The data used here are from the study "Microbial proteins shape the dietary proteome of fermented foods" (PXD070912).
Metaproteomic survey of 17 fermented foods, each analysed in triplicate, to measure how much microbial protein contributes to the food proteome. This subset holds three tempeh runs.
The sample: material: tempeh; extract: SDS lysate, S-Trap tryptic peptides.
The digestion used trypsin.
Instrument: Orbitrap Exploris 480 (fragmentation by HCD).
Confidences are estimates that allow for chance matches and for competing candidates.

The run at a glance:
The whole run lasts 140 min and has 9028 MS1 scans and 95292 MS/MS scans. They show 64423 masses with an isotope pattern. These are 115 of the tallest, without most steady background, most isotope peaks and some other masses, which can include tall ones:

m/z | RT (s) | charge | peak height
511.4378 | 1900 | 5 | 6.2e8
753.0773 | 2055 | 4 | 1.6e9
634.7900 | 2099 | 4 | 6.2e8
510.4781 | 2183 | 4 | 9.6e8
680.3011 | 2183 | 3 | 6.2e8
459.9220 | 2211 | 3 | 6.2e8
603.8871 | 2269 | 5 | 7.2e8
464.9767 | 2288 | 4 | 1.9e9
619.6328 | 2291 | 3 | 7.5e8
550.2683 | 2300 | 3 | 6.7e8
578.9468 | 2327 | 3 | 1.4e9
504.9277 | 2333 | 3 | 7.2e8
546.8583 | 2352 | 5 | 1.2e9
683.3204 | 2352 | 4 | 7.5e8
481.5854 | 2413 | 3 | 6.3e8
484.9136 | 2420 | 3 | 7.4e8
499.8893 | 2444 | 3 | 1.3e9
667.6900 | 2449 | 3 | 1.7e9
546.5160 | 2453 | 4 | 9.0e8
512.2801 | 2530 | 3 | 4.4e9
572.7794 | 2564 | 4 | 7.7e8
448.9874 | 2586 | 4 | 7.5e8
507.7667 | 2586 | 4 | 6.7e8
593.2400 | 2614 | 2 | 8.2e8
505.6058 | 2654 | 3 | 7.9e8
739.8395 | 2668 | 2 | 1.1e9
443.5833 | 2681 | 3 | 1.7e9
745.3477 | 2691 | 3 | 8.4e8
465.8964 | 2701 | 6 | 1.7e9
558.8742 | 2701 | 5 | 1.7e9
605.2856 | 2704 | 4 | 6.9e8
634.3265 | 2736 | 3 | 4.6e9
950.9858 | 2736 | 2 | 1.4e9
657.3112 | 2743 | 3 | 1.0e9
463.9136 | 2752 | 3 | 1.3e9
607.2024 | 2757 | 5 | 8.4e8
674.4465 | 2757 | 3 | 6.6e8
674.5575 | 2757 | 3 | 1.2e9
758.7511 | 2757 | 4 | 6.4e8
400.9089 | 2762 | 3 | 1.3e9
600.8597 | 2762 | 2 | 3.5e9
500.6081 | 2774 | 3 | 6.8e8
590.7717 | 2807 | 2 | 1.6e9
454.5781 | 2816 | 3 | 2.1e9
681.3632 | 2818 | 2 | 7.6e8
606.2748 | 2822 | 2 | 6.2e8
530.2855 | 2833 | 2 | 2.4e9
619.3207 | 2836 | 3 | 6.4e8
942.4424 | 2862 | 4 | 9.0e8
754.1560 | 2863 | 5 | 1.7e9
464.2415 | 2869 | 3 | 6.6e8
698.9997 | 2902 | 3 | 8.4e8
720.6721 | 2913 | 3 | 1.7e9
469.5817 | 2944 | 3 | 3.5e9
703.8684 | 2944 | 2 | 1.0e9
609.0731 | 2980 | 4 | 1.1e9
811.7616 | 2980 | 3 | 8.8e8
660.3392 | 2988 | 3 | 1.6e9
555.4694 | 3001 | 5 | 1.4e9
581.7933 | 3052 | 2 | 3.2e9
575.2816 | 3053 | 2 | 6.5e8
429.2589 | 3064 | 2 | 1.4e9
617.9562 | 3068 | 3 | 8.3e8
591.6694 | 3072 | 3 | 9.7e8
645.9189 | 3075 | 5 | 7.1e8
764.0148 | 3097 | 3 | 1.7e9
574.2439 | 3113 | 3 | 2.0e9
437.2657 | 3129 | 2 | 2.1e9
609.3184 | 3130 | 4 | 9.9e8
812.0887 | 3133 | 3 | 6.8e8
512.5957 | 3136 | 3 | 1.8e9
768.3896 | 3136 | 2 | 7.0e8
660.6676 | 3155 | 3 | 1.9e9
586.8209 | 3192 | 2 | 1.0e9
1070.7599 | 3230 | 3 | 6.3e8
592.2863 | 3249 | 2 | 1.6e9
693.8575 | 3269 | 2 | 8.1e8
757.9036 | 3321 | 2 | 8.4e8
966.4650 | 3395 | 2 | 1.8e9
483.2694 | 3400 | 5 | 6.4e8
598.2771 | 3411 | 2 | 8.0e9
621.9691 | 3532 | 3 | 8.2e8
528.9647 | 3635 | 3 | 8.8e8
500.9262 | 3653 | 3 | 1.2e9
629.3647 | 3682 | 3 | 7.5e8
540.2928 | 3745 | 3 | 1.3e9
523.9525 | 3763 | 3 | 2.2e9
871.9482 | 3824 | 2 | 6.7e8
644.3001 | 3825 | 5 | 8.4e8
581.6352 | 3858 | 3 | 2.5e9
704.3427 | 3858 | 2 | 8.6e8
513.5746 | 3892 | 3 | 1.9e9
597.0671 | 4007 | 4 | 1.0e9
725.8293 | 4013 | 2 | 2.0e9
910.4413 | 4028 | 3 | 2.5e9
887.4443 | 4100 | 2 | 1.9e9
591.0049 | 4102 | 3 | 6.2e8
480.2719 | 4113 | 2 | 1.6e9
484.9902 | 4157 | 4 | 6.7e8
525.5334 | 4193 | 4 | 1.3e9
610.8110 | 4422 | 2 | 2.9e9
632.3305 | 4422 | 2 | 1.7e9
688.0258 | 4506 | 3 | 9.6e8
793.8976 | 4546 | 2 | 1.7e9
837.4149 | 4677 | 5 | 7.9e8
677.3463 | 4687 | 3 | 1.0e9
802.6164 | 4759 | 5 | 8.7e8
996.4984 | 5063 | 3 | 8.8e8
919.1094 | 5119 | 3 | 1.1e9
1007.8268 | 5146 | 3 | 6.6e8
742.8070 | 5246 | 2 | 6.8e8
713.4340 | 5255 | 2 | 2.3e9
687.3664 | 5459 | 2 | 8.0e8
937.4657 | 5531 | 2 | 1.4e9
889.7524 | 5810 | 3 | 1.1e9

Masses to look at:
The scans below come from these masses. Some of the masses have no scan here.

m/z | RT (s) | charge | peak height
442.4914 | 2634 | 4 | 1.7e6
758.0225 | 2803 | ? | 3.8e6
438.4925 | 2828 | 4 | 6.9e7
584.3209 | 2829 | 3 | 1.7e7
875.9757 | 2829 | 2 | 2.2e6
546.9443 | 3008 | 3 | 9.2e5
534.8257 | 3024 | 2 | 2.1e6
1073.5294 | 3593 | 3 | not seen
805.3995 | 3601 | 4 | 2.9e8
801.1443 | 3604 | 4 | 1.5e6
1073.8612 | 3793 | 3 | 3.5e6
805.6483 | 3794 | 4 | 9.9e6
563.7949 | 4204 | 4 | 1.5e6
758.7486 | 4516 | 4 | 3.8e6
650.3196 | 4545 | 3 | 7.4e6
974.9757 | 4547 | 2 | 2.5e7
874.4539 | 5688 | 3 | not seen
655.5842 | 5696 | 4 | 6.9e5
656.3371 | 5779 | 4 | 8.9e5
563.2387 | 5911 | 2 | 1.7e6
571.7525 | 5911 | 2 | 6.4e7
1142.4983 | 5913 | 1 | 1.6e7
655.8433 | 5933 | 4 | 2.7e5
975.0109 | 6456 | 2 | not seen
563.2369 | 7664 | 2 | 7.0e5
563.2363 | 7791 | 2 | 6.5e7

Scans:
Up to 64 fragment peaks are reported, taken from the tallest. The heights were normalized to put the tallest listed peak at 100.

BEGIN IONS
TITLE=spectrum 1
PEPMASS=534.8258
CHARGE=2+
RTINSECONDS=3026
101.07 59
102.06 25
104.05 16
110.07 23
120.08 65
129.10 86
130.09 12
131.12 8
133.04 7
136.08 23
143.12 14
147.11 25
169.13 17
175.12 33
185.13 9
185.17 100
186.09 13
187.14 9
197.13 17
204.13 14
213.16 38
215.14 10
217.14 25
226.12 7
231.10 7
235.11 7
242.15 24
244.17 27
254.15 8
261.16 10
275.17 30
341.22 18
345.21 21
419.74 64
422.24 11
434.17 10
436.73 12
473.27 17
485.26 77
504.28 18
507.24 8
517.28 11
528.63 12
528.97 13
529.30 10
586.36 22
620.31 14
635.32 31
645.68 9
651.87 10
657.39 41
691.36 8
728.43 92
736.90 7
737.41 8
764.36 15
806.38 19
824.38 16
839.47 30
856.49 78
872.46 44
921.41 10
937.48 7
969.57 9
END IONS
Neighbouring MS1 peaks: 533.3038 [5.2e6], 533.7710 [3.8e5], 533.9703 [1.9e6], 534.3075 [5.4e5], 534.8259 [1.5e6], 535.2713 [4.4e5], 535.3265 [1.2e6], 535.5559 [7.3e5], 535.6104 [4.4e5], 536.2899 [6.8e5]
Ions assigned:
| m/z | ion |
|---|---|
| 147.11 | y1 +K |
| 244.17 | y2 +P |
| 345.21 | y3 +T |
| 473.27 | y4 +Q |
| 586.36 | y5 +L |
| 657.39 | y6 +A |
| 728.43 | y7 +A |
| 856.49 | y8 +Q |
| 969.57 | y9 +L |
| 213.16 | b2 +VL |
| 129.10 | y1-H2O |
| 130.09 | y1-NH3 |
| 839.47 | y8-NH3 |
| 419.74 | y8-H2O^2+ |
| 185.17 | a2 |
| 101.07 | Imm-Q |
Shortlist:
1. VLQAALQTPK (prob. 99%)

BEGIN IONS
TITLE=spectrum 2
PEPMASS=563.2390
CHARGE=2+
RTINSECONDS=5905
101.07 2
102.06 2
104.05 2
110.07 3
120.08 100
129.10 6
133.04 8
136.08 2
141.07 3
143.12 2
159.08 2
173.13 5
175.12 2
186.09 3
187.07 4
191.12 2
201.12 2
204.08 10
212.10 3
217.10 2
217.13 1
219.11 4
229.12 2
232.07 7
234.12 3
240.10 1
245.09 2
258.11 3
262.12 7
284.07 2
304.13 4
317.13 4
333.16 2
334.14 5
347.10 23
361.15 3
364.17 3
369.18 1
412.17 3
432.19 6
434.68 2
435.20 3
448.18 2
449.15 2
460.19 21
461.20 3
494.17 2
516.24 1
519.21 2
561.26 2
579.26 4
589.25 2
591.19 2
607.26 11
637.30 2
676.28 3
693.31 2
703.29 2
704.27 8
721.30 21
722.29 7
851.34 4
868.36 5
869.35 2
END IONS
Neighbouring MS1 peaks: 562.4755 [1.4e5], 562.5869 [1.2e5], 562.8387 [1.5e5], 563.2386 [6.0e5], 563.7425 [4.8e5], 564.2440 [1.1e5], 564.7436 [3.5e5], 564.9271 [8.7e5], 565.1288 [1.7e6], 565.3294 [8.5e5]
Ions assigned:
| m/z | ion |
|---|---|
| 187.07 | y2 +N[Ammonia-loss]A |
| 258.11 | y3 +A |
| 232.07 | b2 +C[Carbamidomethyl]A |
| 347.10 | b3 +D |
| 460.19 | b4 +L |
| 607.26 | b5 +F |
| 721.30 | b6 +N |
| 868.36 | b7 +F |
| 240.10 | y3-H2O |
| 589.25 | b5-H2O |
| 703.29 | b6-H2O |
| 704.27 | b6-NH3 |
| 851.34 | b7-NH3 |
| 133.04 | a1 |
| 204.08 | a2 |
| 432.19 | a4 |
| 579.26 | a5 |
| 693.31 | a6 |
| 191.12 | internal FA-CO |
| 201.12 | internal DL-CO |
| 219.11 | internal FA |
| 229.12 | internal DL |
| 234.12 | internal FN-CO |
| 262.12 | internal FN |
| 333.16 | internal NFA |
| 120.08 | Imm-F |
Shortlist:
1. C[Carbamidomethyl]ADLFNFAN[Ammonia-loss]A (prob. 70%)

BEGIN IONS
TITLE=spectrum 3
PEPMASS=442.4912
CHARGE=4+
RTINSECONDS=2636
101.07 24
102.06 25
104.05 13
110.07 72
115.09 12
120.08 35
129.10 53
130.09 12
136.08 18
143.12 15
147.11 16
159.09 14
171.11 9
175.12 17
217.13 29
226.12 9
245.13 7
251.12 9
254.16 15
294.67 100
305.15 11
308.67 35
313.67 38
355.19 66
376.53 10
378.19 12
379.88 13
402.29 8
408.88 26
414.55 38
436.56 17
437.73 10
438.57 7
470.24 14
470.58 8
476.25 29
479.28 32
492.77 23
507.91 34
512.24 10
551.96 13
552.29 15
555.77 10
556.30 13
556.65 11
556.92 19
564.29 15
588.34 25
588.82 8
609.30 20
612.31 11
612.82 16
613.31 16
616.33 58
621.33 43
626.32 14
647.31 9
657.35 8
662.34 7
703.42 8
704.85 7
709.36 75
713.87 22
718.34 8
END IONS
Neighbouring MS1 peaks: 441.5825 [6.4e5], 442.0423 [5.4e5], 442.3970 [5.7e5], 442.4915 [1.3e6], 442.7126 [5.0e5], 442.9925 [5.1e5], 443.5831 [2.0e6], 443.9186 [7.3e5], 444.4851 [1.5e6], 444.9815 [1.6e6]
Ions assigned:
| m/z | ion |
|---|---|
| 175.12 | y1 +R |
| 402.29 | y3 +VK |
| 703.42 | y6 +SDV |
| 588.82 | y11^2+ |
| 657.35 | y12^2+ +H |
| 438.57 | y12^3+ |
| 713.87 | y13^2+ +P[Oxidation] |
| 476.25 | y13^3+ |
| 551.96 | y16^3+ +GAV |
| 171.11 | b2 +IG |
| 143.12 | a2 |
| 110.07 | Imm-H |
| 552.29 | y16^3+ isotope |
Shortlist:
1. IGAVP[Oxidation]HGLSTDSDVVKR (prob. 50%)
2. IGAVPH[Oxidation]GLSTDSDVVKR (prob. 5%)
The doubt is over which residue is modified.

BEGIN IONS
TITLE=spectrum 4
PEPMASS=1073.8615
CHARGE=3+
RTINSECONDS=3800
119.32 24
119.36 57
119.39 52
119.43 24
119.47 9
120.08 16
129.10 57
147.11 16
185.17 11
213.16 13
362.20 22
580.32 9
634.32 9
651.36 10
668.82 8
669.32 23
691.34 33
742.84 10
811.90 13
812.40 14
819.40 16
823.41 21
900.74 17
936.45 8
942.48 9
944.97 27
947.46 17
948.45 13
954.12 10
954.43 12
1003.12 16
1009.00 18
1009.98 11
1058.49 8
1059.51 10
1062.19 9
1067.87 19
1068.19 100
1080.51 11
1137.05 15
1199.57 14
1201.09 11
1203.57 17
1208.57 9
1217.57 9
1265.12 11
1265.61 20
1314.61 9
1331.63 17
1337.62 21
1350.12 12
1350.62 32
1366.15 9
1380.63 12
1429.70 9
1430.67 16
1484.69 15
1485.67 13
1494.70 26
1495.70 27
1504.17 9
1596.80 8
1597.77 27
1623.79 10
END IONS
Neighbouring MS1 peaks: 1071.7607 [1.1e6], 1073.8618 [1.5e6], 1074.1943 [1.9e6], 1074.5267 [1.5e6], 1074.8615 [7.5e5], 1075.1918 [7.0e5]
Ions assigned:
| m/z | ion |
|---|---|
| 147.11 | y1 +K |
| 362.20 | y3 +SQ |
| 634.32 | y6 +GSQ |
| 691.34 | y7 +G |
| 819.40 | y8 +Q |
| 947.46 | y9 +Q |
| 1203.57 | y11 +QQ |
| 1331.63 | y12 +Q |
| 1494.70 | y13 +Y |
| 811.90 | y14^2+ +K |
| 580.32 | b4 |
| 651.36 | b5 +A |
| 823.41 | b7 +GN[Deamidated] |
| 1080.51 | b9 +QE |
| 1208.57 | b10 +Q |
| 1337.62 | b11 +E |
| 669.32 | b11^2+ |
| 1484.69 | b12 +F |
| 742.84 | b12^2+ |
| 1597.77 | b13 +L |
| 944.97 | b15^2+ +KY |
| 1009.00 | b16^2+ +Q |
| 1137.05 | b18^2+ +QQ |
| 1201.09 | b19^2+ +Q |
| 1265.12 | b20^2+ +Q |
| 1429.70 | b24^2+ |
| 129.10 | y1-H2O |
| 1058.49 | y10-NH3 |
| 1314.61 | y12-NH3 |
| 936.45 | b15-NH3^2+ |
| 1067.87 | precursor-H2O^3+ |
| 1068.19 | precursor-NH3^3+ |
| 120.08 | Imm-F |
| 812.40 | y14^2+ isotope |
| 1265.61 | b20^2+ isotope |
| 1495.70 | y13 isotope |
Shortlist:
1. RFYLAGN[Deamidated]QEQEFLKYQQQQQGGSQSQK (prob. 95%)

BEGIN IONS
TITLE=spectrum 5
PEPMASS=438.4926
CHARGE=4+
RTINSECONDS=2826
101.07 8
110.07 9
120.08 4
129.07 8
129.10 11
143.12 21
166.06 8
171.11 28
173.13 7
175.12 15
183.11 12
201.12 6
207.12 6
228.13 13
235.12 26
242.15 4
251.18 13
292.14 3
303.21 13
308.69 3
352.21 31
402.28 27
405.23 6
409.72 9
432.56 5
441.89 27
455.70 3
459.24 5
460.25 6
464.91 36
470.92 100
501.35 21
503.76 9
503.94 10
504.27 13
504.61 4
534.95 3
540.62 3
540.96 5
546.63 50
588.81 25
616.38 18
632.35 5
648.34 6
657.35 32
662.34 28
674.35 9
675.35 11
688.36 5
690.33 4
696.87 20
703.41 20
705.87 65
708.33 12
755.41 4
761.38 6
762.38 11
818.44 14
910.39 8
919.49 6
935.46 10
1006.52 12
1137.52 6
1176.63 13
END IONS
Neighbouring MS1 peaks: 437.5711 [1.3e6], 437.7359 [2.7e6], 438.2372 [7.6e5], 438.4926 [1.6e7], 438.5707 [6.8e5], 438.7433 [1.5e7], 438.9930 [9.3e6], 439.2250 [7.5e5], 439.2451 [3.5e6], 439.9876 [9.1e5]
Ions assigned:
| m/z | ion |
|---|---|
| 175.12 | y1 +R |
| 303.21 | y2 +K |
| 402.28 | y3 +V |
| 501.35 | y4 +V |
| 251.18 | y4^2+ |
| 616.38 | y5 +D |
| 308.69 | y5^2+ |
| 703.41 | y6 +S |
| 352.21 | y6^2+ |
| 818.44 | y7 +D |
| 409.72 | y7^2+ |
| 919.49 | y8 +T |
| 460.25 | y8^2+ |
| 1006.52 | y9 +S |
| 503.76 | y9^2+ |
| 1176.63 | y11 +GL |
| 588.81 | y11^2+ |
| 657.35 | y12^2+ +H |
| 705.87 | y13^2+ +P |
| 470.92 | y13^3+ |
| 755.41 | y14^2+ +V |
| 503.94 | y14^3+ |
| 546.63 | y16^3+ +GA |
| 171.11 | b2 +IG |
| 242.15 | b3 +A |
| 632.35 | b7 |
| 648.34 | y12-H2O^2+ |
| 696.87 | y13-H2O^2+ |
| 143.12 | a2 |
| 101.07 | internal GA-CO |
| 129.07 | internal GA |
| 173.13 | internal LS-CO |
| 183.11 | internal LS-H2O |
| 201.12 | internal LS |
| 207.12 | internal PH-CO |
| 228.13 | internal GAV |
| 235.12 | internal PH |
| 292.14 | internal PHG |
| 405.23 | internal AVPH |
| 110.07 | Imm-H |
Shortlist:
1. IGAVPHGLSTDSDVVKR (prob. 99%)

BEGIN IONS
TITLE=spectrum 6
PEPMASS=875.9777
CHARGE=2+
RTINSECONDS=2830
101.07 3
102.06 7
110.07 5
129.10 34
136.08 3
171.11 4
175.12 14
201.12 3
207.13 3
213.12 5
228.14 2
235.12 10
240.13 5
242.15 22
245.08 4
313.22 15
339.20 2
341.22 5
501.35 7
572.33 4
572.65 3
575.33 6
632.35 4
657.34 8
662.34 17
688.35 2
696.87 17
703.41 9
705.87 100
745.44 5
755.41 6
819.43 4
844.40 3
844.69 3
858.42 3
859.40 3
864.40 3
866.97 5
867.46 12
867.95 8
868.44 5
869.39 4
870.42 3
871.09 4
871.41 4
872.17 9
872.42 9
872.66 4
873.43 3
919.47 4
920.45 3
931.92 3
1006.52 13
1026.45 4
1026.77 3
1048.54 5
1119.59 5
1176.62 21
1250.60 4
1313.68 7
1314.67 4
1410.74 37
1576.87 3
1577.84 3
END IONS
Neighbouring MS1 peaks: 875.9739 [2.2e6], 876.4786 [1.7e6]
Same neutral mass as scan 5, at another charge and at about the same time. The peaks in common include that scan's y1, y4, y6, y9, y11, y12^2+, y13^2+ and y14^2+.
Ions assigned:
| m/z | ion |
|---|---|
| 175.12 | y1 +R |
| 501.35 | y4 +VVK |
| 703.41 | y6 +SD |
| 1006.52 | y9 +STD |
| 1119.59 | y10 +L |
| 1176.62 | y11 +G |
| 1313.68 | y12 +H |
| 657.34 | y12^2+ |
| 1410.74 | y13 +P |
| 705.87 | y13^2+ |
| 755.41 | y14^2+ +V |
| 819.43 | y16^2+ +GA |
| 171.11 | b2 +IG |
| 242.15 | b3 +A |
| 341.22 | b4 +V |
| 575.33 | b6 +PH |
| 632.35 | b7 +G |
| 745.44 | b8 +L |
| 1048.54 | b11 +STD |
| 1250.60 | b13 +SD |
| 696.87 | y13-H2O^2+ |
| 313.22 | a4 |
| 866.97 | precursor-H2O^2+ |
| 867.46 | precursor-NH3^2+ |
| 201.12 | internal LS |
| 207.13 | internal PH-CO |
| 228.14 | internal GAV |
| 235.12 | internal PH |
| 110.07 | Imm-H |
Shortlist:
1. IGAVPHGLSTDSDVVKR (prob. 99%)

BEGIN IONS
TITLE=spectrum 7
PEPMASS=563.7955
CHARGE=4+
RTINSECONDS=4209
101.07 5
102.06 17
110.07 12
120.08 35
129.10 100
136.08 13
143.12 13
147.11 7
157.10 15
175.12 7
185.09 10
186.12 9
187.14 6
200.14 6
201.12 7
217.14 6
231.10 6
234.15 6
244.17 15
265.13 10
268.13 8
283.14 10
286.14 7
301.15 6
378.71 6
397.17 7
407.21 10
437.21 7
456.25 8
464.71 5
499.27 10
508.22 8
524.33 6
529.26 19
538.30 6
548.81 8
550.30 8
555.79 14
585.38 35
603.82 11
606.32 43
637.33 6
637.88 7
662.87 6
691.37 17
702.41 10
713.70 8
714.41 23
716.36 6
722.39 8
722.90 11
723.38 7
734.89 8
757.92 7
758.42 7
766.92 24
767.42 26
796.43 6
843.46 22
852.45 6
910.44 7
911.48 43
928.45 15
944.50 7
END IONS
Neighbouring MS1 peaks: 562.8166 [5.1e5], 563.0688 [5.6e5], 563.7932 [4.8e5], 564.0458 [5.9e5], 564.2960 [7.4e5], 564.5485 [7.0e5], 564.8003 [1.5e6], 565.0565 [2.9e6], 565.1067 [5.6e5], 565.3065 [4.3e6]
Ions assigned:
| m/z | ion |
|---|---|
| 147.11 | y1 +K |
| 244.17 | y2 +P |
| 911.48 | y8 |
| 456.25 | y8^2+ |
| 548.81 | y10^2+ +GK |
| 606.32 | y11^2+ +D |
| 662.87 | y12^2+ +I |
| 691.37 | y13^2+ +G |
| 734.89 | y14^2+ +S |
| 713.70 | y20^3+ |
| 437.21 | b4 |
| 550.30 | b5 +I |
| 637.33 | b6 +S |
| 928.45 | b9 +FSG |
| 129.10 | y1-H2O |
| 910.44 | b9-H2O |
| 143.12 | a2 |
| 286.14 | internal GID |
| 301.15 | internal DGK |
| 102.06 | Imm-E |
| 110.07 | Imm-H |
| 120.08 | Imm-F |
Shortlist:
1. IGEHISFSGIDGKPEDVLNPK (prob. 99%)

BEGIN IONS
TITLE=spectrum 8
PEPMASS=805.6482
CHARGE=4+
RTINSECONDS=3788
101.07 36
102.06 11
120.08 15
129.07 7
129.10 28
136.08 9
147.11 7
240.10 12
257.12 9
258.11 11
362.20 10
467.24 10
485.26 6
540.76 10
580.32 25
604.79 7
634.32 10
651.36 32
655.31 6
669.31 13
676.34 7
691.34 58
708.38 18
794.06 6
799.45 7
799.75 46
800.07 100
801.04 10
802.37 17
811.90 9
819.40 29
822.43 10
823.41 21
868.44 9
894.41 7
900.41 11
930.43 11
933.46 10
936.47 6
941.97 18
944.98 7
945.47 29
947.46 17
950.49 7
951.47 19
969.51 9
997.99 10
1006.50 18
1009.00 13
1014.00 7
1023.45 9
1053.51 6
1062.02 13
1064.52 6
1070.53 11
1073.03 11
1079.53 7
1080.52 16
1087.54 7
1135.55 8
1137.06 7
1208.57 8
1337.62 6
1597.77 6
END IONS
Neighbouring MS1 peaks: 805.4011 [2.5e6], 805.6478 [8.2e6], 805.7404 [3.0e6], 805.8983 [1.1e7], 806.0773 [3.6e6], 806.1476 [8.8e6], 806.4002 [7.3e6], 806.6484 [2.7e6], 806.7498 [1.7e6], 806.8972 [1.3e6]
The same neutral mass as scan 4, in a different charge state and at about the same time. The peaks in common include that scan's b18^2+, y1, y3, y6, y7, y8, y9 and y14^2+.
Ions assigned:
| m/z | ion |
|---|---|
| 147.11 | y1 +K |
| 362.20 | y3 +SQ |
| 634.32 | y6 +GSQ |
| 691.34 | y7 +G |
| 819.40 | y8 +Q |
| 947.46 | y9 +Q |
| 811.90 | y14^2+ |
| 868.44 | y15^2+ +L |
| 941.97 | y16^2+ +F |
| 1006.50 | y17^2+ +E |
| 1070.53 | y18^2+ +Q |
| 467.24 | b3 +RFY |
| 580.32 | b4 +L |
| 651.36 | b5 +A |
| 708.38 | b6 +G |
| 823.41 | b7 +N[Deamidated] |
| 951.47 | b8 +Q |
| 1080.52 | b9 +E |
| 540.76 | b9^2+ |
| 1208.57 | b10 +Q |
| 604.79 | b10^2+ |
| 1337.62 | b11 +E |
| 669.31 | b11^2+ |
| 1597.77 | b13 +FL |
| 944.98 | b15^2+ +KY |
| 1009.00 | b16^2+ +Q |
| 1073.03 | b17^2+ +Q |
| 1137.06 | b18^2+ +Q |
| 129.10 | y1-H2O |
| 802.37 | y8-NH3 |
| 930.43 | y9-NH3 |
| 997.99 | y17-NH3^2+ |
| 1062.02 | y18-NH3^2+ |
| 933.46 | b8-H2O |
| 936.47 | b15-NH3^2+ |
| 1064.52 | b17-NH3^2+ |
| 129.07 | internal AG |
| 240.10 | internal QE-H2O |
| 257.12 | internal QQ |
| 258.11 | internal QE |
| 101.07 | Imm-Q |
| 102.06 | Imm-E |
| 120.08 | Imm-F |
| 136.08 | Imm-Y |
Shortlist:
1. RFYLAGN[Deamidated]QEQEFLKYQQQQQGGSQSQK (prob. 80%)
2. RFYLAGNQ[Deamidated]EQEFLKYQQQQQGGSQSQK (prob. 15%)
The doubt is over which residue is modified.

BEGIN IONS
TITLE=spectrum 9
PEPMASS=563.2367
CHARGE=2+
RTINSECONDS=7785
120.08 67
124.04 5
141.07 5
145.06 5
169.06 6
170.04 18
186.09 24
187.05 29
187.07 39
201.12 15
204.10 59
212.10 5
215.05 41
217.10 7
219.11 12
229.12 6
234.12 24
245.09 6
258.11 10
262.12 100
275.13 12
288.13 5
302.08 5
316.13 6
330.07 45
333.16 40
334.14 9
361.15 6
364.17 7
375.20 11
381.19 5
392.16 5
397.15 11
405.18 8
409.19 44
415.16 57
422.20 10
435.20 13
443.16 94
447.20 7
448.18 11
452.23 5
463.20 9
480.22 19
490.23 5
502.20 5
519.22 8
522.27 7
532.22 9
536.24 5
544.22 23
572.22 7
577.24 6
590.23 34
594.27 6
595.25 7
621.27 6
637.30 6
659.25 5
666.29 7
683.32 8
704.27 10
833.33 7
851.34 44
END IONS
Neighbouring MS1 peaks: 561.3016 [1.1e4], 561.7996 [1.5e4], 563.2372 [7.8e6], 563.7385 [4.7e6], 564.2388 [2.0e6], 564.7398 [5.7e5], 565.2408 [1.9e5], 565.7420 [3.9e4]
Ions assigned:
| m/z | ion |
|---|---|
| 204.10 | y2 +NA |
| 275.13 | y3 +A |
| 422.20 | y4 +F |
| 536.24 | y5 +N |
| 683.32 | y6 +F |
| 215.05 | b2 +C[Pyro-carbamidomethyl]A |
| 330.07 | b3 +D |
| 443.16 | b4 +L |
| 590.23 | b5 +F |
| 704.27 | b6 +N |
| 851.34 | b7 +F |
| 186.09 | y2-H2O |
| 187.07 | y2-NH3 |
| 258.11 | y3-NH3 |
| 405.18 | y4-NH3 |
| 519.22 | y5-NH3 |
| 666.29 | y6-NH3 |
| 572.22 | b5-H2O |
| 833.33 | b7-H2O |
| 187.05 | a2 |
| 302.08 | a3 |
| 415.16 | a4 |
| 201.12 | internal DL-CO |
| 219.11 | internal FA |
| 229.12 | internal DL |
| 234.12 | internal FN-CO |
| 262.12 | internal FN |
| 333.16 | internal NFA |
| 375.20 | internal LFN |
| 409.19 | internal FNF |
| 447.20 | internal NFAN |
| 480.22 | internal FNFA |
| 490.23 | internal DLFN |
| 522.27 | internal LFNF |
| 120.08 | Imm-F |
Shortlist:
1. C[Pyro-carbamidomethyl]ADLFNFANA (prob. 75%)

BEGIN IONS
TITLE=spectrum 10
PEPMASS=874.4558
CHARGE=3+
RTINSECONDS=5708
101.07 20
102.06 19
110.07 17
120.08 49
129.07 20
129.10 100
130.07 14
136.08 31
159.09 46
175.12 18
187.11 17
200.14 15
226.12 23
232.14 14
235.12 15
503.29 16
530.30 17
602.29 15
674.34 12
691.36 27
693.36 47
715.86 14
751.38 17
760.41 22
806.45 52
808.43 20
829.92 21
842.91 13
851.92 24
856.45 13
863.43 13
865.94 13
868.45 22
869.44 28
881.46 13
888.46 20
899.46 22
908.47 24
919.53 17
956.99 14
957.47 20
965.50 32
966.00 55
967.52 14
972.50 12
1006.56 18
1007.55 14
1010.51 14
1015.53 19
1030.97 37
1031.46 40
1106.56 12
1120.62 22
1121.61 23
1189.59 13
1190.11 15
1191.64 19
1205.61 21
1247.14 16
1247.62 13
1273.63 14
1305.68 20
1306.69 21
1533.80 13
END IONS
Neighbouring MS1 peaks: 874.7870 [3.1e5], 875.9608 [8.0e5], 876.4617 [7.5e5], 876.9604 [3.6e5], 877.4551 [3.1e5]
Ions assigned:
| m/z | ion |
|---|---|
| 175.12 | y1 +R |
| 232.14 | y2 +G |
| 530.30 | y5 +ALN |
| 693.36 | y6 +Y |
| 806.45 | y7 +I |
| 919.53 | y8 +I |
| 1006.56 | y9 +S |
| 1120.62 | y10 +N |
| 1191.64 | y11 +A |
| 1305.68 | y12 +N |
| 1533.80 | y14 +N[Deamidated]L |
| 966.00 | y17^2+ +PHY |
| 1015.53 | y18^2+ +V |
| 1190.11 | y21^2+ +AMF |
| 1247.14 | y22^2+ +N |
| 691.36 | b6 |
| 602.29 | b10^2+ |
| 715.86 | b12^2+ +LN |
| 751.38 | b13^2+ +A |
| 851.92 | b15^2+ +NS |
| 908.47 | y16-H2O^2+ |
| 956.99 | y17-H2O^2+ |
| 957.47 | y17-NH3^2+ |
| 226.12 | b2-NH3 |
| 674.34 | b6-NH3 |
| 842.91 | b15-H2O^2+ |
| 868.45 | precursor-H2O^3+ |
| 235.12 | internal PH |
| 110.07 | Imm-H |
| 120.08 | Imm-F |
| 136.08 | Imm-Y |
| 1121.61 | y10 isotope |
Shortlist:
1. KNAMFVPHYN[Deamidated]LNANSIIYALNGR (prob. 85%)
2. KNAMFVPHYNLN[Deamidated]ANSIIYALNGR (prob. 10%)
The doubt is over which residue is modified.

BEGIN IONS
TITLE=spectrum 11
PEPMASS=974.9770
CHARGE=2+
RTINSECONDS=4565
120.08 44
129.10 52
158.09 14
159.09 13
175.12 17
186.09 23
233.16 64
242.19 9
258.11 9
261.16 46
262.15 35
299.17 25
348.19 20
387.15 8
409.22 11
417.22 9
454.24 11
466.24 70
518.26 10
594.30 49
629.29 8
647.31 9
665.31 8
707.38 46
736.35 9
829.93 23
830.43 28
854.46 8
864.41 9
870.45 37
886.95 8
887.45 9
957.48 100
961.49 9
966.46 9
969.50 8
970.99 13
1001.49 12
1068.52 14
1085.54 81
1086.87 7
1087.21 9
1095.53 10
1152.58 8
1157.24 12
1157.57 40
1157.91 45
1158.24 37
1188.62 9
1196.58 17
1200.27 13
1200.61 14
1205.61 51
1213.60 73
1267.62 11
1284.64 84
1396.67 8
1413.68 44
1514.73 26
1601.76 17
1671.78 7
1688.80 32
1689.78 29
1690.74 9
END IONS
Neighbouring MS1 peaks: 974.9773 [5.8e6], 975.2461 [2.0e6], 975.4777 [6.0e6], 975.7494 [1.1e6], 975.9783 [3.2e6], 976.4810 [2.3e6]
Ions assigned:
| m/z | ion |
|---|---|
| 175.12 | y1 +R |
| 262.15 | y2 +S |
| 409.22 | y3 +F |
| 466.24 | y4 +G |
| 594.30 | y5 +Q |
| 707.38 | y6 +L |
| 870.45 | y7 +Y |
| 957.48 | y8 +S |
| 1085.54 | y9 +Q |
| 1213.60 | y10 +Q |
| 1284.64 | y11 +A |
| 1413.68 | y12 +E |
| 1514.73 | y13 +T |
| 1601.76 | y14 +S |
| 1688.80 | y15 +S |
| 261.16 | b2 +FL |
| 348.19 | b3 +S |
| 665.31 | b6 +STE |
| 736.35 | b7 +A |
| 864.41 | b8 +Q |
| 158.09 | y1-NH3 |
| 1068.52 | y9-NH3 |
| 1196.58 | y10-NH3 |
| 1267.62 | y11-NH3 |
| 417.22 | b4-H2O |
| 518.26 | b5-H2O |
| 647.31 | b6-H2O |
| 233.16 | a2 |
| 966.46 | precursor-NH3^2+ |
| 186.09 | internal QG |
| 299.17 | internal LQG |
| 120.08 | Imm-F |
Shortlist:
1. FLSSTEAQQSYLQGFSR (prob. 99%)

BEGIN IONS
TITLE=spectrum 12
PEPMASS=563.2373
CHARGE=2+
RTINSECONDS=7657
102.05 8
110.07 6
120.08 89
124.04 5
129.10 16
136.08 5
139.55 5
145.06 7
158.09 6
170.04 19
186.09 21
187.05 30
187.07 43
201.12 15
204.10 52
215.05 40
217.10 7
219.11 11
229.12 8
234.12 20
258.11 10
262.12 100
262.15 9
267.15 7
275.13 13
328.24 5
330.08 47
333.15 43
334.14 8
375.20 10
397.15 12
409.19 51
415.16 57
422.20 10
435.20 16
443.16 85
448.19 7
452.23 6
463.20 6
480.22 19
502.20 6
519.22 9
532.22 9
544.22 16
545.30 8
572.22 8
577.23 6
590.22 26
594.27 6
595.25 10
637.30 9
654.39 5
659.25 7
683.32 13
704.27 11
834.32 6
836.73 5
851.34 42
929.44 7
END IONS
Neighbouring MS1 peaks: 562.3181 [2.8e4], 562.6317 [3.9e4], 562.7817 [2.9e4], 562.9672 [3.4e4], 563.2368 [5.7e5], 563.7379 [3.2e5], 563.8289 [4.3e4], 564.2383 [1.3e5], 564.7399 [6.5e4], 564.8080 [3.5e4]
Ions assigned:
| m/z | ion |
|---|---|
| 204.10 | y2 +NA |
| 275.13 | y3 +A |
| 422.20 | y4 +F |
| 683.32 | y6 +FN |
| 215.05 | b2 +C[Pyro-carbamidomethyl]A |
| 330.08 | b3 +D |
| 443.16 | b4 +L |
| 590.22 | b5 +F |
| 704.27 | b6 +N |
| 851.34 | b7 +F |
| 186.09 | y2-H2O |
| 187.07 | y2-NH3 |
| 258.11 | y3-NH3 |
| 519.22 | y5-NH3 |
| 572.22 | b5-H2O |
| 834.32 | b7-NH3 |
| 187.05 | a2 |
| 415.16 | a4 |
| 201.12 | internal DL-CO |
| 219.11 | internal FA |
| 229.12 | internal DL |
| 234.12 | internal FN-CO |
| 262.12 | internal FN |
| 333.15 | internal NFA |
| 375.20 | internal LFN |
| 409.19 | internal FNF |
| 480.22 | internal FNFA |
| 120.08 | Imm-F |
Shortlist:
1. C[Pyro-carbamidomethyl]ADLFNFANA (prob. 75%)

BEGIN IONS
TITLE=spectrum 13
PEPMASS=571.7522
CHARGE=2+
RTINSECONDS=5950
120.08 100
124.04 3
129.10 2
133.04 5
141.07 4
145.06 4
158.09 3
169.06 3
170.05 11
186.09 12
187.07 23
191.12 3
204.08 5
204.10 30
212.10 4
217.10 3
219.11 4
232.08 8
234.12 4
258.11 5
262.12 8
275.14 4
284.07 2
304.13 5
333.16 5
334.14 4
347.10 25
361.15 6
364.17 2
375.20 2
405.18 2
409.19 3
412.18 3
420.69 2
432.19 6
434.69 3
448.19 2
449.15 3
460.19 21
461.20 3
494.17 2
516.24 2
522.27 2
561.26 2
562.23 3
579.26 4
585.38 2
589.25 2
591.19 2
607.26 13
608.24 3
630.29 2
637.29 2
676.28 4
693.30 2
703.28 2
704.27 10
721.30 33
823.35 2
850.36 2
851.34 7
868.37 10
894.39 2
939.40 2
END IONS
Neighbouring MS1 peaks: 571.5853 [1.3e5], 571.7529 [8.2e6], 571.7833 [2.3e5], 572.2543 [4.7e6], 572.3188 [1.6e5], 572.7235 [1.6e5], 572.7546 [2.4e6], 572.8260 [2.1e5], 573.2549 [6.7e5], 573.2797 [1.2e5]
Ions assigned:
| m/z | ion |
|---|---|
| 204.10 | y2 +NA |
| 275.14 | y3 +A |
| 232.08 | b2 +C[Carbamidomethyl]A |
| 347.10 | b3 +D |
| 460.19 | b4 +L |
| 607.26 | b5 +F |
| 721.30 | b6 +N |
| 868.37 | b7 +F |
| 939.40 | b8 +A |
| 186.09 | y2-H2O |
| 187.07 | y2-NH3 |
| 258.11 | y3-NH3 |
| 405.18 | y4-NH3 |
| 589.25 | b5-H2O |
| 703.28 | b6-H2O |
| 704.27 | b6-NH3 |
| 850.36 | b7-H2O |
| 851.34 | b7-NH3 |
| 133.04 | a1 |
| 204.08 | a2 |
| 432.19 | a4 |
| 579.26 | a5 |
| 693.30 | a6 |
| 191.12 | internal FA-CO |
| 219.11 | internal FA |
| 234.12 | internal FN-CO |
| 262.12 | internal FN |
| 333.16 | internal NFA |
| 375.20 | internal LFN |
| 409.19 | internal FNF |
| 522.27 | internal LFNF |
| 120.08 | Imm-F |
Shortlist:
1. C[Carbamidomethyl]ADLFNFANA (prob. 99%)

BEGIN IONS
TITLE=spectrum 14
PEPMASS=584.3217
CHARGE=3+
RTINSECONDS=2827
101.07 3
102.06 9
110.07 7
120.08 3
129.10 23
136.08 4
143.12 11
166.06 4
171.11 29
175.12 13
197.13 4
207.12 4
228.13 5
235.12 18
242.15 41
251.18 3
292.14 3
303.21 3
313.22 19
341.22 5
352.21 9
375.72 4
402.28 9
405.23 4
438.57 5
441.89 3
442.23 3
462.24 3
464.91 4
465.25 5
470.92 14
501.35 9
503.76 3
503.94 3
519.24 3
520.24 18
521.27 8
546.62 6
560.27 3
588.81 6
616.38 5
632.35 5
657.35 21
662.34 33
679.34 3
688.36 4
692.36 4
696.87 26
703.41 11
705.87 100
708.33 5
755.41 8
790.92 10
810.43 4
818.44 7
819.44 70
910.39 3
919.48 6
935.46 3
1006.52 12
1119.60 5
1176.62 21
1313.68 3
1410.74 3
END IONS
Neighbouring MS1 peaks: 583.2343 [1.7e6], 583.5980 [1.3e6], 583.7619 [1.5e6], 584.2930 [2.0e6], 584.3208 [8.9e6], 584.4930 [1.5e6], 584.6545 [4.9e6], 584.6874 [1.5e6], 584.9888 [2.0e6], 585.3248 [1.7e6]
Same neutral mass as scan 5, in a different charge state and at about the same time. The peaks in common include that scan's y9^2+, y11, y11^2+, y12^2+, y13^2+, y14^2+, y14^3+ and y16^3+.
Ions assigned:
| m/z | ion |
|---|---|
| 175.12 | y1 +R |
| 303.21 | y2 +K |
| 402.28 | y3 +V |
| 501.35 | y4 +V |
| 251.18 | y4^2+ |
| 616.38 | y5 +D |
| 703.41 | y6 +S |
| 352.21 | y6^2+ |
| 818.44 | y7 +D |
| 919.48 | y8 +T |
| 1006.52 | y9 +S |
| 503.76 | y9^2+ |
| 1119.60 | y10 +L |
| 1176.62 | y11 +G |
| 588.81 | y11^2+ |
| 1313.68 | y12 +H |
| 657.35 | y12^2+ |
| 1410.74 | y13 +P |
| 705.87 | y13^2+ |
| 755.41 | y14^2+ +V |
| 503.94 | y14^3+ |
| 790.92 | y15^2+ +A |
| 819.44 | y16^2+ +G |
| 546.62 | y16^3+ |
| 171.11 | b2 +IG |
| 242.15 | b3 +A |
| 341.22 | b4 +V |
| 632.35 | b7 +PHG |
| 696.87 | y13-H2O^2+ |
| 810.43 | y16-H2O^2+ |
| 143.12 | a2 |
| 313.22 | a4 |
| 197.13 | internal VP |
| 207.12 | internal PH-CO |
| 228.13 | internal GAV |
| 235.12 | internal PH |
| 292.14 | internal PHG |
| 405.23 | internal AVPH |
| 110.07 | Imm-H |
Shortlist:
1. IGAVPHGLSTDSDVVKR (prob. 99%)

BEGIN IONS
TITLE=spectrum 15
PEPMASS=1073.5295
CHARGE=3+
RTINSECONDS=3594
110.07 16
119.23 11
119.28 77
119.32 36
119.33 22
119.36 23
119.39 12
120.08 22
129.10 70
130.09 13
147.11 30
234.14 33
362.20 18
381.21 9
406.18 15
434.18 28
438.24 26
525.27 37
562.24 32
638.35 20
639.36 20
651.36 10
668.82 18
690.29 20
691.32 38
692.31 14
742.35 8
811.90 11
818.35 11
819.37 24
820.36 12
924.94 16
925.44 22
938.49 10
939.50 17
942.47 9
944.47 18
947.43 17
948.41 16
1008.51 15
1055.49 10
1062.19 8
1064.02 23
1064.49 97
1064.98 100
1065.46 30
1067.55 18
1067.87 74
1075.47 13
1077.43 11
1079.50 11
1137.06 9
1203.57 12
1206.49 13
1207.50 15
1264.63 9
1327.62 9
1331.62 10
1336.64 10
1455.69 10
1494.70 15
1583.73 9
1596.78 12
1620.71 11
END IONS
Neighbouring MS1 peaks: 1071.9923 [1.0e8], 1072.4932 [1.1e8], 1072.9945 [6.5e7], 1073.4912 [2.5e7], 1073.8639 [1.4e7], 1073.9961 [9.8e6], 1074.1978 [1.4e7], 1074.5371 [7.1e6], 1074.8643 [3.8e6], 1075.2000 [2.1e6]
Against scan 4, this peptide measures about 1.00 Da lighter. Recurring here: that scan's b5, y1, y3, y11, y12, y13 and y14^2+. Moved by the same mass, divided by the ion's charge: that scan's b11 to 1336.64, b11^2+ to 668.82, b12^2+ to 742.35, b13 to 1596.78, b15^2+ to 944.47.
Ions assigned:
| m/z | ion |
|---|---|
| 147.11 | y1 +K |
| 362.20 | y3 +SQ |
| 1203.57 | y11 |
| 1331.62 | y12 +Q |
| 1494.70 | y13 +Y |
| 811.90 | y14^2+ +K |
| 651.36 | b5 |
| 1336.64 | b11 |
| 668.82 | b11^2+ |
| 742.35 | b12^2+ +F |
| 1596.78 | b13 +L |
| 944.47 | b15^2+ +KY |
| 1008.51 | b16^2+ +Q |
| 1264.63 | b20^2+ |
| 129.10 | y1-H2O |
| 130.09 | y1-NH3 |
| 1064.02 | b17-NH3^2+ |
| 1067.87 | precursor-NH3^3+ |
| 120.08 | Imm-F |
Shortlist:
1. RFYLAGNQEQEFLKYQQQQQGGSQSQK (prob. 90%)

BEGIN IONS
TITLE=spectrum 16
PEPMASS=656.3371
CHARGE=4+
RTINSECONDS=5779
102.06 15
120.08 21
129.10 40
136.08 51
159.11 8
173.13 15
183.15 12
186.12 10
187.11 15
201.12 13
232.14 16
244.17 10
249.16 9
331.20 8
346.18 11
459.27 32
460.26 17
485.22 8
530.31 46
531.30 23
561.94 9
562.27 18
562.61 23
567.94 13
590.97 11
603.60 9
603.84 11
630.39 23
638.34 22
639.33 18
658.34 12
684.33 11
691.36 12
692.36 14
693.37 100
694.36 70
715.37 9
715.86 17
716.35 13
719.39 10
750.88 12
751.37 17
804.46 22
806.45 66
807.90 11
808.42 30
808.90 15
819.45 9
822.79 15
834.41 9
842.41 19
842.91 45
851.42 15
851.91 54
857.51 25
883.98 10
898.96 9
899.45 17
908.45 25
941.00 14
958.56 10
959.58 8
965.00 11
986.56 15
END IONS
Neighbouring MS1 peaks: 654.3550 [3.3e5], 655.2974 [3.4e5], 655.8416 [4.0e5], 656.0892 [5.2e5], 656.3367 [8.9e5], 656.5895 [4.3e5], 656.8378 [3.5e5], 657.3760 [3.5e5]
Ions assigned:
| m/z | ion |
|---|---|
| 232.14 | y2 +GR |
| 346.18 | y3 +N |
| 459.27 | y4 +L |
| 530.31 | y5 +A |
| 693.37 | y6 +Y |
| 806.45 | y7 +I |
| 691.36 | b6 |
| 658.34 | b11^2+ |
| 715.86 | b12^2+ +N[Deamidated] |
| 751.37 | b13^2+ +A |
| 851.91 | b15^2+ +NS |
| 908.45 | b16^2+ +I |
| 965.00 | b17^2+ +I |
| 842.91 | b15-H2O^2+ |
| 899.45 | b16-H2O^2+ |
| 173.13 | internal SI-CO |
| 201.12 | internal SI |
| 120.08 | Imm-F |
| 136.08 | Imm-Y |
Shortlist:
1. KNAMFVPHYNLN[Deamidated]ANSIIYALNGR with an M+1 precursor (prob. 50%)
2. KNAMFVPHYNLNAN[Deamidated]SIIYALNGR with an M+1 precursor (prob. 35%)

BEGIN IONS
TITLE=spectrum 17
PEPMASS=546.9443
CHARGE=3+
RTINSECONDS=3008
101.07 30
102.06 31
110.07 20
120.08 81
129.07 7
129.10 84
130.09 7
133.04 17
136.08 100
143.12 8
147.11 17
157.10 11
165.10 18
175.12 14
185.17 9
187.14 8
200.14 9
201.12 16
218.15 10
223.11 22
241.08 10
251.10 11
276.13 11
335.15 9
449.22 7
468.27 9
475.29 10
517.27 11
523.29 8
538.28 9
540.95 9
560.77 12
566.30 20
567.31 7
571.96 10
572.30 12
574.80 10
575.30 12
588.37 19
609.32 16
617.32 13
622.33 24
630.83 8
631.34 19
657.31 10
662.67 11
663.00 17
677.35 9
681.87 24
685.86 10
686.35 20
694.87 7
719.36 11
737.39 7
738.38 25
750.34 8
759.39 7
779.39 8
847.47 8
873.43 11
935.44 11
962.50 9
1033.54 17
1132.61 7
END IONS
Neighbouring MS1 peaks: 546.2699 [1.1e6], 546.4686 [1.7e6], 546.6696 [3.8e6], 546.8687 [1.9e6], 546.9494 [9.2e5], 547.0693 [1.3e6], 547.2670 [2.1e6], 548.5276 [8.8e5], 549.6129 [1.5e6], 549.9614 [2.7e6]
Ions assigned:
| m/z | ion |
|---|---|
| 147.11 | y1 +K |
| 218.15 | y2 +A |
| 475.29 | y4 +EK |
| 588.37 | y5 +L |
| 847.47 | y7 +C[Carbamidomethyl]V |
| 962.50 | y8 +D |
| 1033.54 | y9 +A |
| 517.27 | y9^2+ |
| 1132.61 | y10 +V |
| 630.83 | y11^2+ +Q |
| 694.87 | y12^2+ +Q |
| 738.38 | y13^2+ +S |
| 251.10 | b2 +YS |
| 129.10 | y1-H2O |
| 130.09 | y1-NH3 |
| 200.14 | y2-H2O |
| 201.12 | y2-NH3 |
| 622.33 | y11-NH3^2+ |
| 685.86 | y12-H2O^2+ |
| 686.35 | y12-NH3^2+ |
| 223.11 | a2 |
| 540.95 | precursor-H2O^3+ |
| 101.07 | Imm-Q |
| 102.06 | Imm-E |
| 133.04 | Imm-C(cam) |
| 136.08 | Imm-Y |
Shortlist:
1. YSQQVADC[Carbamidomethyl]VLEKAK (prob. 99%)

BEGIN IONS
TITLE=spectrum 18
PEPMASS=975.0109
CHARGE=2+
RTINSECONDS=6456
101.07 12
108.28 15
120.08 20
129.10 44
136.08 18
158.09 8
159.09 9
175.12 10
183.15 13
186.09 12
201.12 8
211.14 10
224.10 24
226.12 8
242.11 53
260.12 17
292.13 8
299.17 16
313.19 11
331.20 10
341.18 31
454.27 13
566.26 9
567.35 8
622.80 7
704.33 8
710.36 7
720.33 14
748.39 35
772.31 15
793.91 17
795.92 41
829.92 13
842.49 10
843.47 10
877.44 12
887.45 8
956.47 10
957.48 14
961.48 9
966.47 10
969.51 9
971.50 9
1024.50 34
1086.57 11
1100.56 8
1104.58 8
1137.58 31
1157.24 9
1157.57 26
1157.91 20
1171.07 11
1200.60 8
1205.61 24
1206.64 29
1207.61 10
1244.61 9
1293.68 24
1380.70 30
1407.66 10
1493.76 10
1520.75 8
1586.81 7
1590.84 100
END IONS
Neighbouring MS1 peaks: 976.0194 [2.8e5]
Ions assigned:
| m/z | ion |
|---|---|
| 748.39 | y6 |
| 877.44 | y7 +E |
| 1024.50 | y8 +F |
| 1137.58 | y9 +I |
| 1293.68 | y11 +GV |
| 1380.70 | y12 +S |
| 1590.84 | y14 +PL |
| 795.92 | y14^2+ |
| 260.12 | b3 +AST |
| 129.10 | y1-H2O |
| 887.45 | y16-NH3^2+ |
| 242.11 | b3-H2O |
| 341.18 | b4-H2O |
| 183.15 | internal PL-CO |
| 201.12 | internal TV |
| 211.14 | internal PL |
| 454.27 | internal PLSGV |
| 120.08 | Imm-F |
Shortlist:
1. ASTVPLSGVIFEPFEEVK (prob. 90%)

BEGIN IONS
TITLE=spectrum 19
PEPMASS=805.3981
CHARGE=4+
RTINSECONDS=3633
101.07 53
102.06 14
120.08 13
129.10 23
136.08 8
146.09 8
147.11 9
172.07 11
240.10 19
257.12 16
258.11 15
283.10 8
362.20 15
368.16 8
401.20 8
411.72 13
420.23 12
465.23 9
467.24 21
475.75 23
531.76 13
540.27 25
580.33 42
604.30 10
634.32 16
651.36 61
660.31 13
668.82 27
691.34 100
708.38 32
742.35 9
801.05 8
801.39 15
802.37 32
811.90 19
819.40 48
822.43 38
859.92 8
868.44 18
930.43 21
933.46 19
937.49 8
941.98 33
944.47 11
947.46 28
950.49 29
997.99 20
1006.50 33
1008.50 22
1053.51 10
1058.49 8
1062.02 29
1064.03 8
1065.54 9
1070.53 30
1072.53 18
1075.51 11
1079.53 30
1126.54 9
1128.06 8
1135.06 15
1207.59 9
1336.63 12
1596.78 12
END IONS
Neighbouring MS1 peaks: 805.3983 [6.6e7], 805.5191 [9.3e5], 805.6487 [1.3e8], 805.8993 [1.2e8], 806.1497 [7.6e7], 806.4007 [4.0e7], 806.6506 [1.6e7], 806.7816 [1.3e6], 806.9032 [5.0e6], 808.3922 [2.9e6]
Same neutral mass as scan 15, at another charge. Recurring here: scan 15's b11^2+, b12^2+, b13, b15^2+, b16^2+, y1, y3 and y14^2+.
Ions assigned:
| m/z | ion |
|---|---|
| 147.11 | y1 +K |
| 362.20 | y3 +SQ |
| 634.32 | y6 +GSQ |
| 691.34 | y7 +G |
| 819.40 | y8 +Q |
| 947.46 | y9 +Q |
| 1075.51 | y10 +Q |
| 811.90 | y14^2+ |
| 868.44 | y15^2+ +L |
| 941.98 | y16^2+ +F |
| 1006.50 | y17^2+ +E |
| 1070.53 | y18^2+ +Q |
| 467.24 | b3 +RFY |
| 580.33 | b4 +L |
| 651.36 | b5 +A |
| 708.38 | b6 +G |
| 822.43 | b7 +N |
| 411.72 | b7^2+ |
| 950.49 | b8 +Q |
| 475.75 | b8^2+ |
| 1079.53 | b9 +E |
| 540.27 | b9^2+ |
| 1207.59 | b10 +Q |
| 604.30 | b10^2+ |
| 1336.63 | b11 +E |
| 668.82 | b11^2+ |
| 742.35 | b12^2+ +F |
| 1596.78 | b13 +L |
| 944.47 | b15^2+ +KY |
| 1008.50 | b16^2+ +Q |
| 1072.53 | b17^2+ +Q |
| 129.10 | y1-H2O |
| 801.39 | y8-H2O |
| 802.37 | y8-NH3 |
| 401.20 | y8-H2O^2+ |
| 930.43 | y9-NH3 |
| 465.23 | y9-H2O^2+ |
| 1058.49 | y10-NH3 |
| 859.92 | y15-NH3^2+ |
| 997.99 | y17-NH3^2+ |
| 1062.02 | y18-NH3^2+ |
| 1126.54 | y19-NH3^2+ |
| 933.46 | b8-NH3 |
| 531.76 | b9-NH3^2+ |
| 660.31 | b11-NH3^2+ |
| 1064.03 | b17-NH3^2+ |
| 172.07 | internal GN |
| 240.10 | internal QE-H2O |
| 257.12 | internal QQ |
| 258.11 | internal QE |
| 101.07 | Imm-Q |
| 102.06 | Imm-E |
| 120.08 | Imm-F |
| 136.08 | Imm-Y |
Shortlist:
1. RFYLAGNQEQEFLKYQQQQQGGSQSQK (prob. 99%)

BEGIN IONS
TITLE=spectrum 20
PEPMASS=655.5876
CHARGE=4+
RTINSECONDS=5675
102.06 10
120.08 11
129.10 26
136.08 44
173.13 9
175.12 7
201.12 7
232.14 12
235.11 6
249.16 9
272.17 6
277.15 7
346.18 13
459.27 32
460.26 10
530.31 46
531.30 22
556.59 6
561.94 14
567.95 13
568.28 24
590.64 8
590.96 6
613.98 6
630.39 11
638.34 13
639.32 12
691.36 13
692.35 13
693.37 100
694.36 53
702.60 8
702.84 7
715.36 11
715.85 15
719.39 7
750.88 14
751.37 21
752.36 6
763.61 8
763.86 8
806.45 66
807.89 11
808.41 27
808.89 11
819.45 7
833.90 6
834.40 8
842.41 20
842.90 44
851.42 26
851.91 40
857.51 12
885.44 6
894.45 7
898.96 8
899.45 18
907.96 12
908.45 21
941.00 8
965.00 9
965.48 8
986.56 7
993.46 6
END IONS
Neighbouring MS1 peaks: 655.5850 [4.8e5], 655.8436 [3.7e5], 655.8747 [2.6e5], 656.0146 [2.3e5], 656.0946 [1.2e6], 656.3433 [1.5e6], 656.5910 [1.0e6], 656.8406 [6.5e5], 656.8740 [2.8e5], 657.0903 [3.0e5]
Ions assigned: -
Shortlist: no reliable match

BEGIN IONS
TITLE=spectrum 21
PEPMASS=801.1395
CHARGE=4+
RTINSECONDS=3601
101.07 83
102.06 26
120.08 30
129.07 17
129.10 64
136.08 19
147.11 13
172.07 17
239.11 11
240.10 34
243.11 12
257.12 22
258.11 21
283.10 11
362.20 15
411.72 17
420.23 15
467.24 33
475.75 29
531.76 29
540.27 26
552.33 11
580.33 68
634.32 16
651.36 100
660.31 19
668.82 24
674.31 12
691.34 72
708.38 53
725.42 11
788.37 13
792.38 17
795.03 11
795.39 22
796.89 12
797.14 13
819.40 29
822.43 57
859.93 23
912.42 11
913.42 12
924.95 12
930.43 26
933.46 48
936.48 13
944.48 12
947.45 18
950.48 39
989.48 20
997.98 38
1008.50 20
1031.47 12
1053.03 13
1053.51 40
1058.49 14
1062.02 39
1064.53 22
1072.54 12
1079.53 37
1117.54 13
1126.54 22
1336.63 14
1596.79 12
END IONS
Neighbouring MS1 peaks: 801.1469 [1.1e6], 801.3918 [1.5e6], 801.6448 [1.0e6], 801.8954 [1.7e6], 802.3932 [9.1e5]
Compared with scan 19, this peptide measures about 17.03 Da lighter. Shared peaks include scan 19's b15^2+, b16^2+, b17^2+, y1, y3, y6, y7 and y8. Shifted by that mass, divided by the ion's charge: that scan's y9 to 930.43, y10 to 1058.49, y15^2+ to 859.93, y16^2+ to 933.46, y17^2+ to 997.98.
Ions assigned:
| m/z | ion |
|---|---|
| 147.11 | y1 +K |
| 362.20 | y3 +SQ |
| 634.32 | y6 +GSQ |
| 691.34 | y7 +G |
| 819.40 | y8 +Q |
| 930.43 | y9 +Q[Ammonia-loss] |
| 1058.49 | y10 +Q |
| 859.93 | y15^2+ |
| 933.46 | y16^2+ +F |
| 997.98 | y17^2+ +E |
| 1062.02 | y18^2+ +Q |
| 1126.54 | y19^2+ +E |
| 467.24 | b3 +RFY |
| 580.33 | b4 +L |
| 651.36 | b5 +A |
| 708.38 | b6 +G |
| 822.43 | b7 +N |
| 411.72 | b7^2+ |
| 950.48 | b8 +Q |
| 475.75 | b8^2+ |
| 1079.53 | b9 +E |
| 540.27 | b9^2+ |
| 1336.63 | b11 +QE |
| 668.82 | b11^2+ |
| 1596.79 | b13 +FL |
| 944.48 | b15^2+ +KY |
| 1008.50 | b16^2+ +Q |
| 1072.54 | b17^2+ +Q |
| 947.45 | b24^3+ |
| 129.10 | y1-H2O |
| 674.31 | y7-NH3 |
| 912.42 | y9-H2O |
| 924.95 | y16-NH3^2+ |
| 989.48 | y17-NH3^2+ |
| 1053.51 | y18-NH3^2+ |
| 1117.54 | y19-H2O^2+ |
| 531.76 | b9-NH3^2+ |
| 660.31 | b11-NH3^2+ |
| 552.33 | a4 |
| 796.89 | precursor-NH3^4+ |
| 129.07 | internal AG |
| 172.07 | internal GN |
| 240.10 | internal QQ[Ammonia-loss] |
| 243.11 | internal NQ |
| 257.12 | internal QQ |
| 258.11 | internal QE |
| 101.07 | Imm-Q |
| 102.06 | Imm-E |
| 120.08 | Imm-F |
| 136.08 | Imm-Y |
| 797.14 | precursor-NH3^4+ isotope |
| 913.42 | y9-H2O isotope |
Shortlist:
1. RFYLAGNQEQEFLKYQQQQ[Ammonia-loss]QGGSQSQK (prob. 55%)
2. RFYLAGNQEQEFLKYQQQ[Ammonia-loss]QQGGSQSQK (prob. 20%)
The doubt is over which residue is modified.

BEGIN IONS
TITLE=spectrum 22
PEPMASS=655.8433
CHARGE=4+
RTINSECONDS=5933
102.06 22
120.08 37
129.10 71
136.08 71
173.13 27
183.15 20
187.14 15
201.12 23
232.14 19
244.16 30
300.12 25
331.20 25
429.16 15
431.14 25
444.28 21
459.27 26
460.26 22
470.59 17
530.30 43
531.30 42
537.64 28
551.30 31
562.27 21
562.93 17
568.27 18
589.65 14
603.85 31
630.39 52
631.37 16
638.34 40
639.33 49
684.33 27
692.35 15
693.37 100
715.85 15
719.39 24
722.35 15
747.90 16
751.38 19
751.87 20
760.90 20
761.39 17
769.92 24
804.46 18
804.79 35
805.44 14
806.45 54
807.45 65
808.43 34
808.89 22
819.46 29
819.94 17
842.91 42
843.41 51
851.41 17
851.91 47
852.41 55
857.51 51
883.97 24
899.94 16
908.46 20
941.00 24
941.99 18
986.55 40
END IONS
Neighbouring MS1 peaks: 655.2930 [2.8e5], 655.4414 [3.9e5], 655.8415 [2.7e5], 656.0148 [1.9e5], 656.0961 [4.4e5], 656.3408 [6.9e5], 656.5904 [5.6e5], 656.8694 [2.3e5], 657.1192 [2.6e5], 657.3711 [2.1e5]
Relative to scan 10, the neutral mass is about 1.00 Da lighter. The peaks in common include that scan's y2, y5, y6 and y7. Moved by the same mass, divided by the ion's charge: scan 10's b15^2+ to 851.41.
Ions assigned:
| m/z | ion |
|---|---|
| 232.14 | y2 +GR |
| 459.27 | y4 +LN |
| 530.30 | y5 +A |
| 693.37 | y6 +Y |
| 806.45 | y7 +I |
| 851.41 | b15^2+ |
| 120.08 | Imm-F |
| 136.08 | Imm-Y |
Shortlist:
1. KNAMFVPHYNLNANSIIYALNGR (prob. 90%)

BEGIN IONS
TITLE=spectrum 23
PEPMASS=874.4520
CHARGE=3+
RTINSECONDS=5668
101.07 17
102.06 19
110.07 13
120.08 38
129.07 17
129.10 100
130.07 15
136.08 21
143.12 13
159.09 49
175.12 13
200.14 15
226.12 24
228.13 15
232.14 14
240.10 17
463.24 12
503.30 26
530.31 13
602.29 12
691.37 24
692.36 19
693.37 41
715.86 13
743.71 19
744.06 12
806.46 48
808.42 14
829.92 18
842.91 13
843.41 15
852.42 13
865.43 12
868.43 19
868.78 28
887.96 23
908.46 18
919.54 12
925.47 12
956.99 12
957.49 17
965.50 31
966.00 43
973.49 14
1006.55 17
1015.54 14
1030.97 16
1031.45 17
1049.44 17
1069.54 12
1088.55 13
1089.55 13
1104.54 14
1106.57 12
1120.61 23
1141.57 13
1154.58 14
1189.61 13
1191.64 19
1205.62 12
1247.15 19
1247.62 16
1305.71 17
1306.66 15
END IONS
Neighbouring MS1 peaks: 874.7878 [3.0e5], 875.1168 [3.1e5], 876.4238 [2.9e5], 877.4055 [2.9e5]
The same precursor as scan 10. The peaks in common include that scan's y8, y9, y10, y11, y12, y17^2+, y18^2+ and y22^2+.
Ions assigned:
| m/z | ion |
|---|---|
| 175.12 | y1 +R |
| 232.14 | y2 +G |
| 530.31 | y5 +ALN |
| 693.37 | y6 +Y |
| 806.46 | y7 +I |
| 919.54 | y8 +I |
| 1006.55 | y9 +S |
| 1120.61 | y10 +N |
| 1191.64 | y11 +A |
| 1305.71 | y12 +N |
| 966.00 | y17^2+ |
| 1015.54 | y18^2+ +V |
| 1154.58 | y20^2+ +MF |
| 1247.15 | y22^2+ +NA |
| 691.37 | b6 |
| 925.47 | b8 +PH |
| 463.24 | b8^2+ |
| 1088.55 | b9 +Y |
| 602.29 | b10^2+ +N[Deamidated] |
| 715.86 | b12^2+ +LN |
| 908.46 | b16^2+ |
| 956.99 | y17-H2O^2+ |
| 957.49 | y17-NH3^2+ |
| 226.12 | b2-NH3 |
| 842.91 | b15-H2O^2+ |
| 868.43 | precursor-H2O^3+ |
| 868.78 | precursor-NH3^3+ |
| 200.14 | internal LN-CO |
| 228.13 | internal LN |
| 110.07 | Imm-H |
| 120.08 | Imm-F |
| 136.08 | Imm-Y |
| 843.41 | b15-H2O^2+ isotope |
| 1089.55 | b9 isotope |
Shortlist:
1. KNAMFVPHYN[Deamidated]LNANSIIYALNGR (prob. 90%)
2. KNAMFVPHYNLN[Deamidated]ANSIIYALNGR (prob. 10%)
The doubt is over which residue is modified.

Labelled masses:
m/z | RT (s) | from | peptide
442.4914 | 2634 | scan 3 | IGAVP[Oxidation]HGLSTDSDVVKR (only a guess)
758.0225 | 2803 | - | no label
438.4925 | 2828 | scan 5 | IGAVPHGLSTDSDVVKR
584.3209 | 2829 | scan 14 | IGAVPHGLSTDSDVVKR
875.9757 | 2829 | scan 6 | IGAVPHGLSTDSDVVKR
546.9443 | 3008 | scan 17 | YSQQVADC[Carbamidomethyl]VLEKAK
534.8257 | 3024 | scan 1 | VLQAALQTPK
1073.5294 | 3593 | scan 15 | RFYLAGNQEQEFLKYQQQQQGGSQSQK
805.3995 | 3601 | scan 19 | RFYLAGNQEQEFLKYQQQQQGGSQSQK
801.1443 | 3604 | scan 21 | RFYLAGNQEQEFLKYQQQQ[Ammonia-loss]QGGSQSQK (uncertain)
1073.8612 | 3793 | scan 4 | RFYLAGN[Deamidated]QEQEFLKYQQQQQGGSQSQK
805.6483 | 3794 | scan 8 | RFYLAGN[Deamidated]QEQEFLKYQQQQQGGSQSQK (site uncertain)
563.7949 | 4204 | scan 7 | IGEHISFSGIDGKPEDVLNPK
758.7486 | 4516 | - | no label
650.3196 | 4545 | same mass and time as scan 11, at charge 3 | FLSSTEAQQSYLQGFSR
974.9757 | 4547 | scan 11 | FLSSTEAQQSYLQGFSR
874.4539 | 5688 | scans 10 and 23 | KNAMFVPHYN[Deamidated]LNANSIIYALNGR (site uncertain)
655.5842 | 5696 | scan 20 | no label
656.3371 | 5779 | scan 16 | KNAMFVPHYNLN[Deamidated]ANSIIYALNGR with an M+1 precursor (uncertain)
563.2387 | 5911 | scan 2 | C[Carbamidomethyl]ADLFNFAN[Ammonia-loss]A (uncertain)
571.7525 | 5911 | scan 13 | C[Carbamidomethyl]ADLFNFANA
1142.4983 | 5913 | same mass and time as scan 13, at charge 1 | C[Carbamidomethyl]ADLFNFANA
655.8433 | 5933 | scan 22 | KNAMFVPHYNLNANSIIYALNGR
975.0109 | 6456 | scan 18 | ASTVPLSGVIFEPFEEVK
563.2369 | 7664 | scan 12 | C[Pyro-carbamidomethyl]ADLFNFANA (uncertain)
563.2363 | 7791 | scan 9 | C[Pyro-carbamidomethyl]ADLFNFANA (uncertain)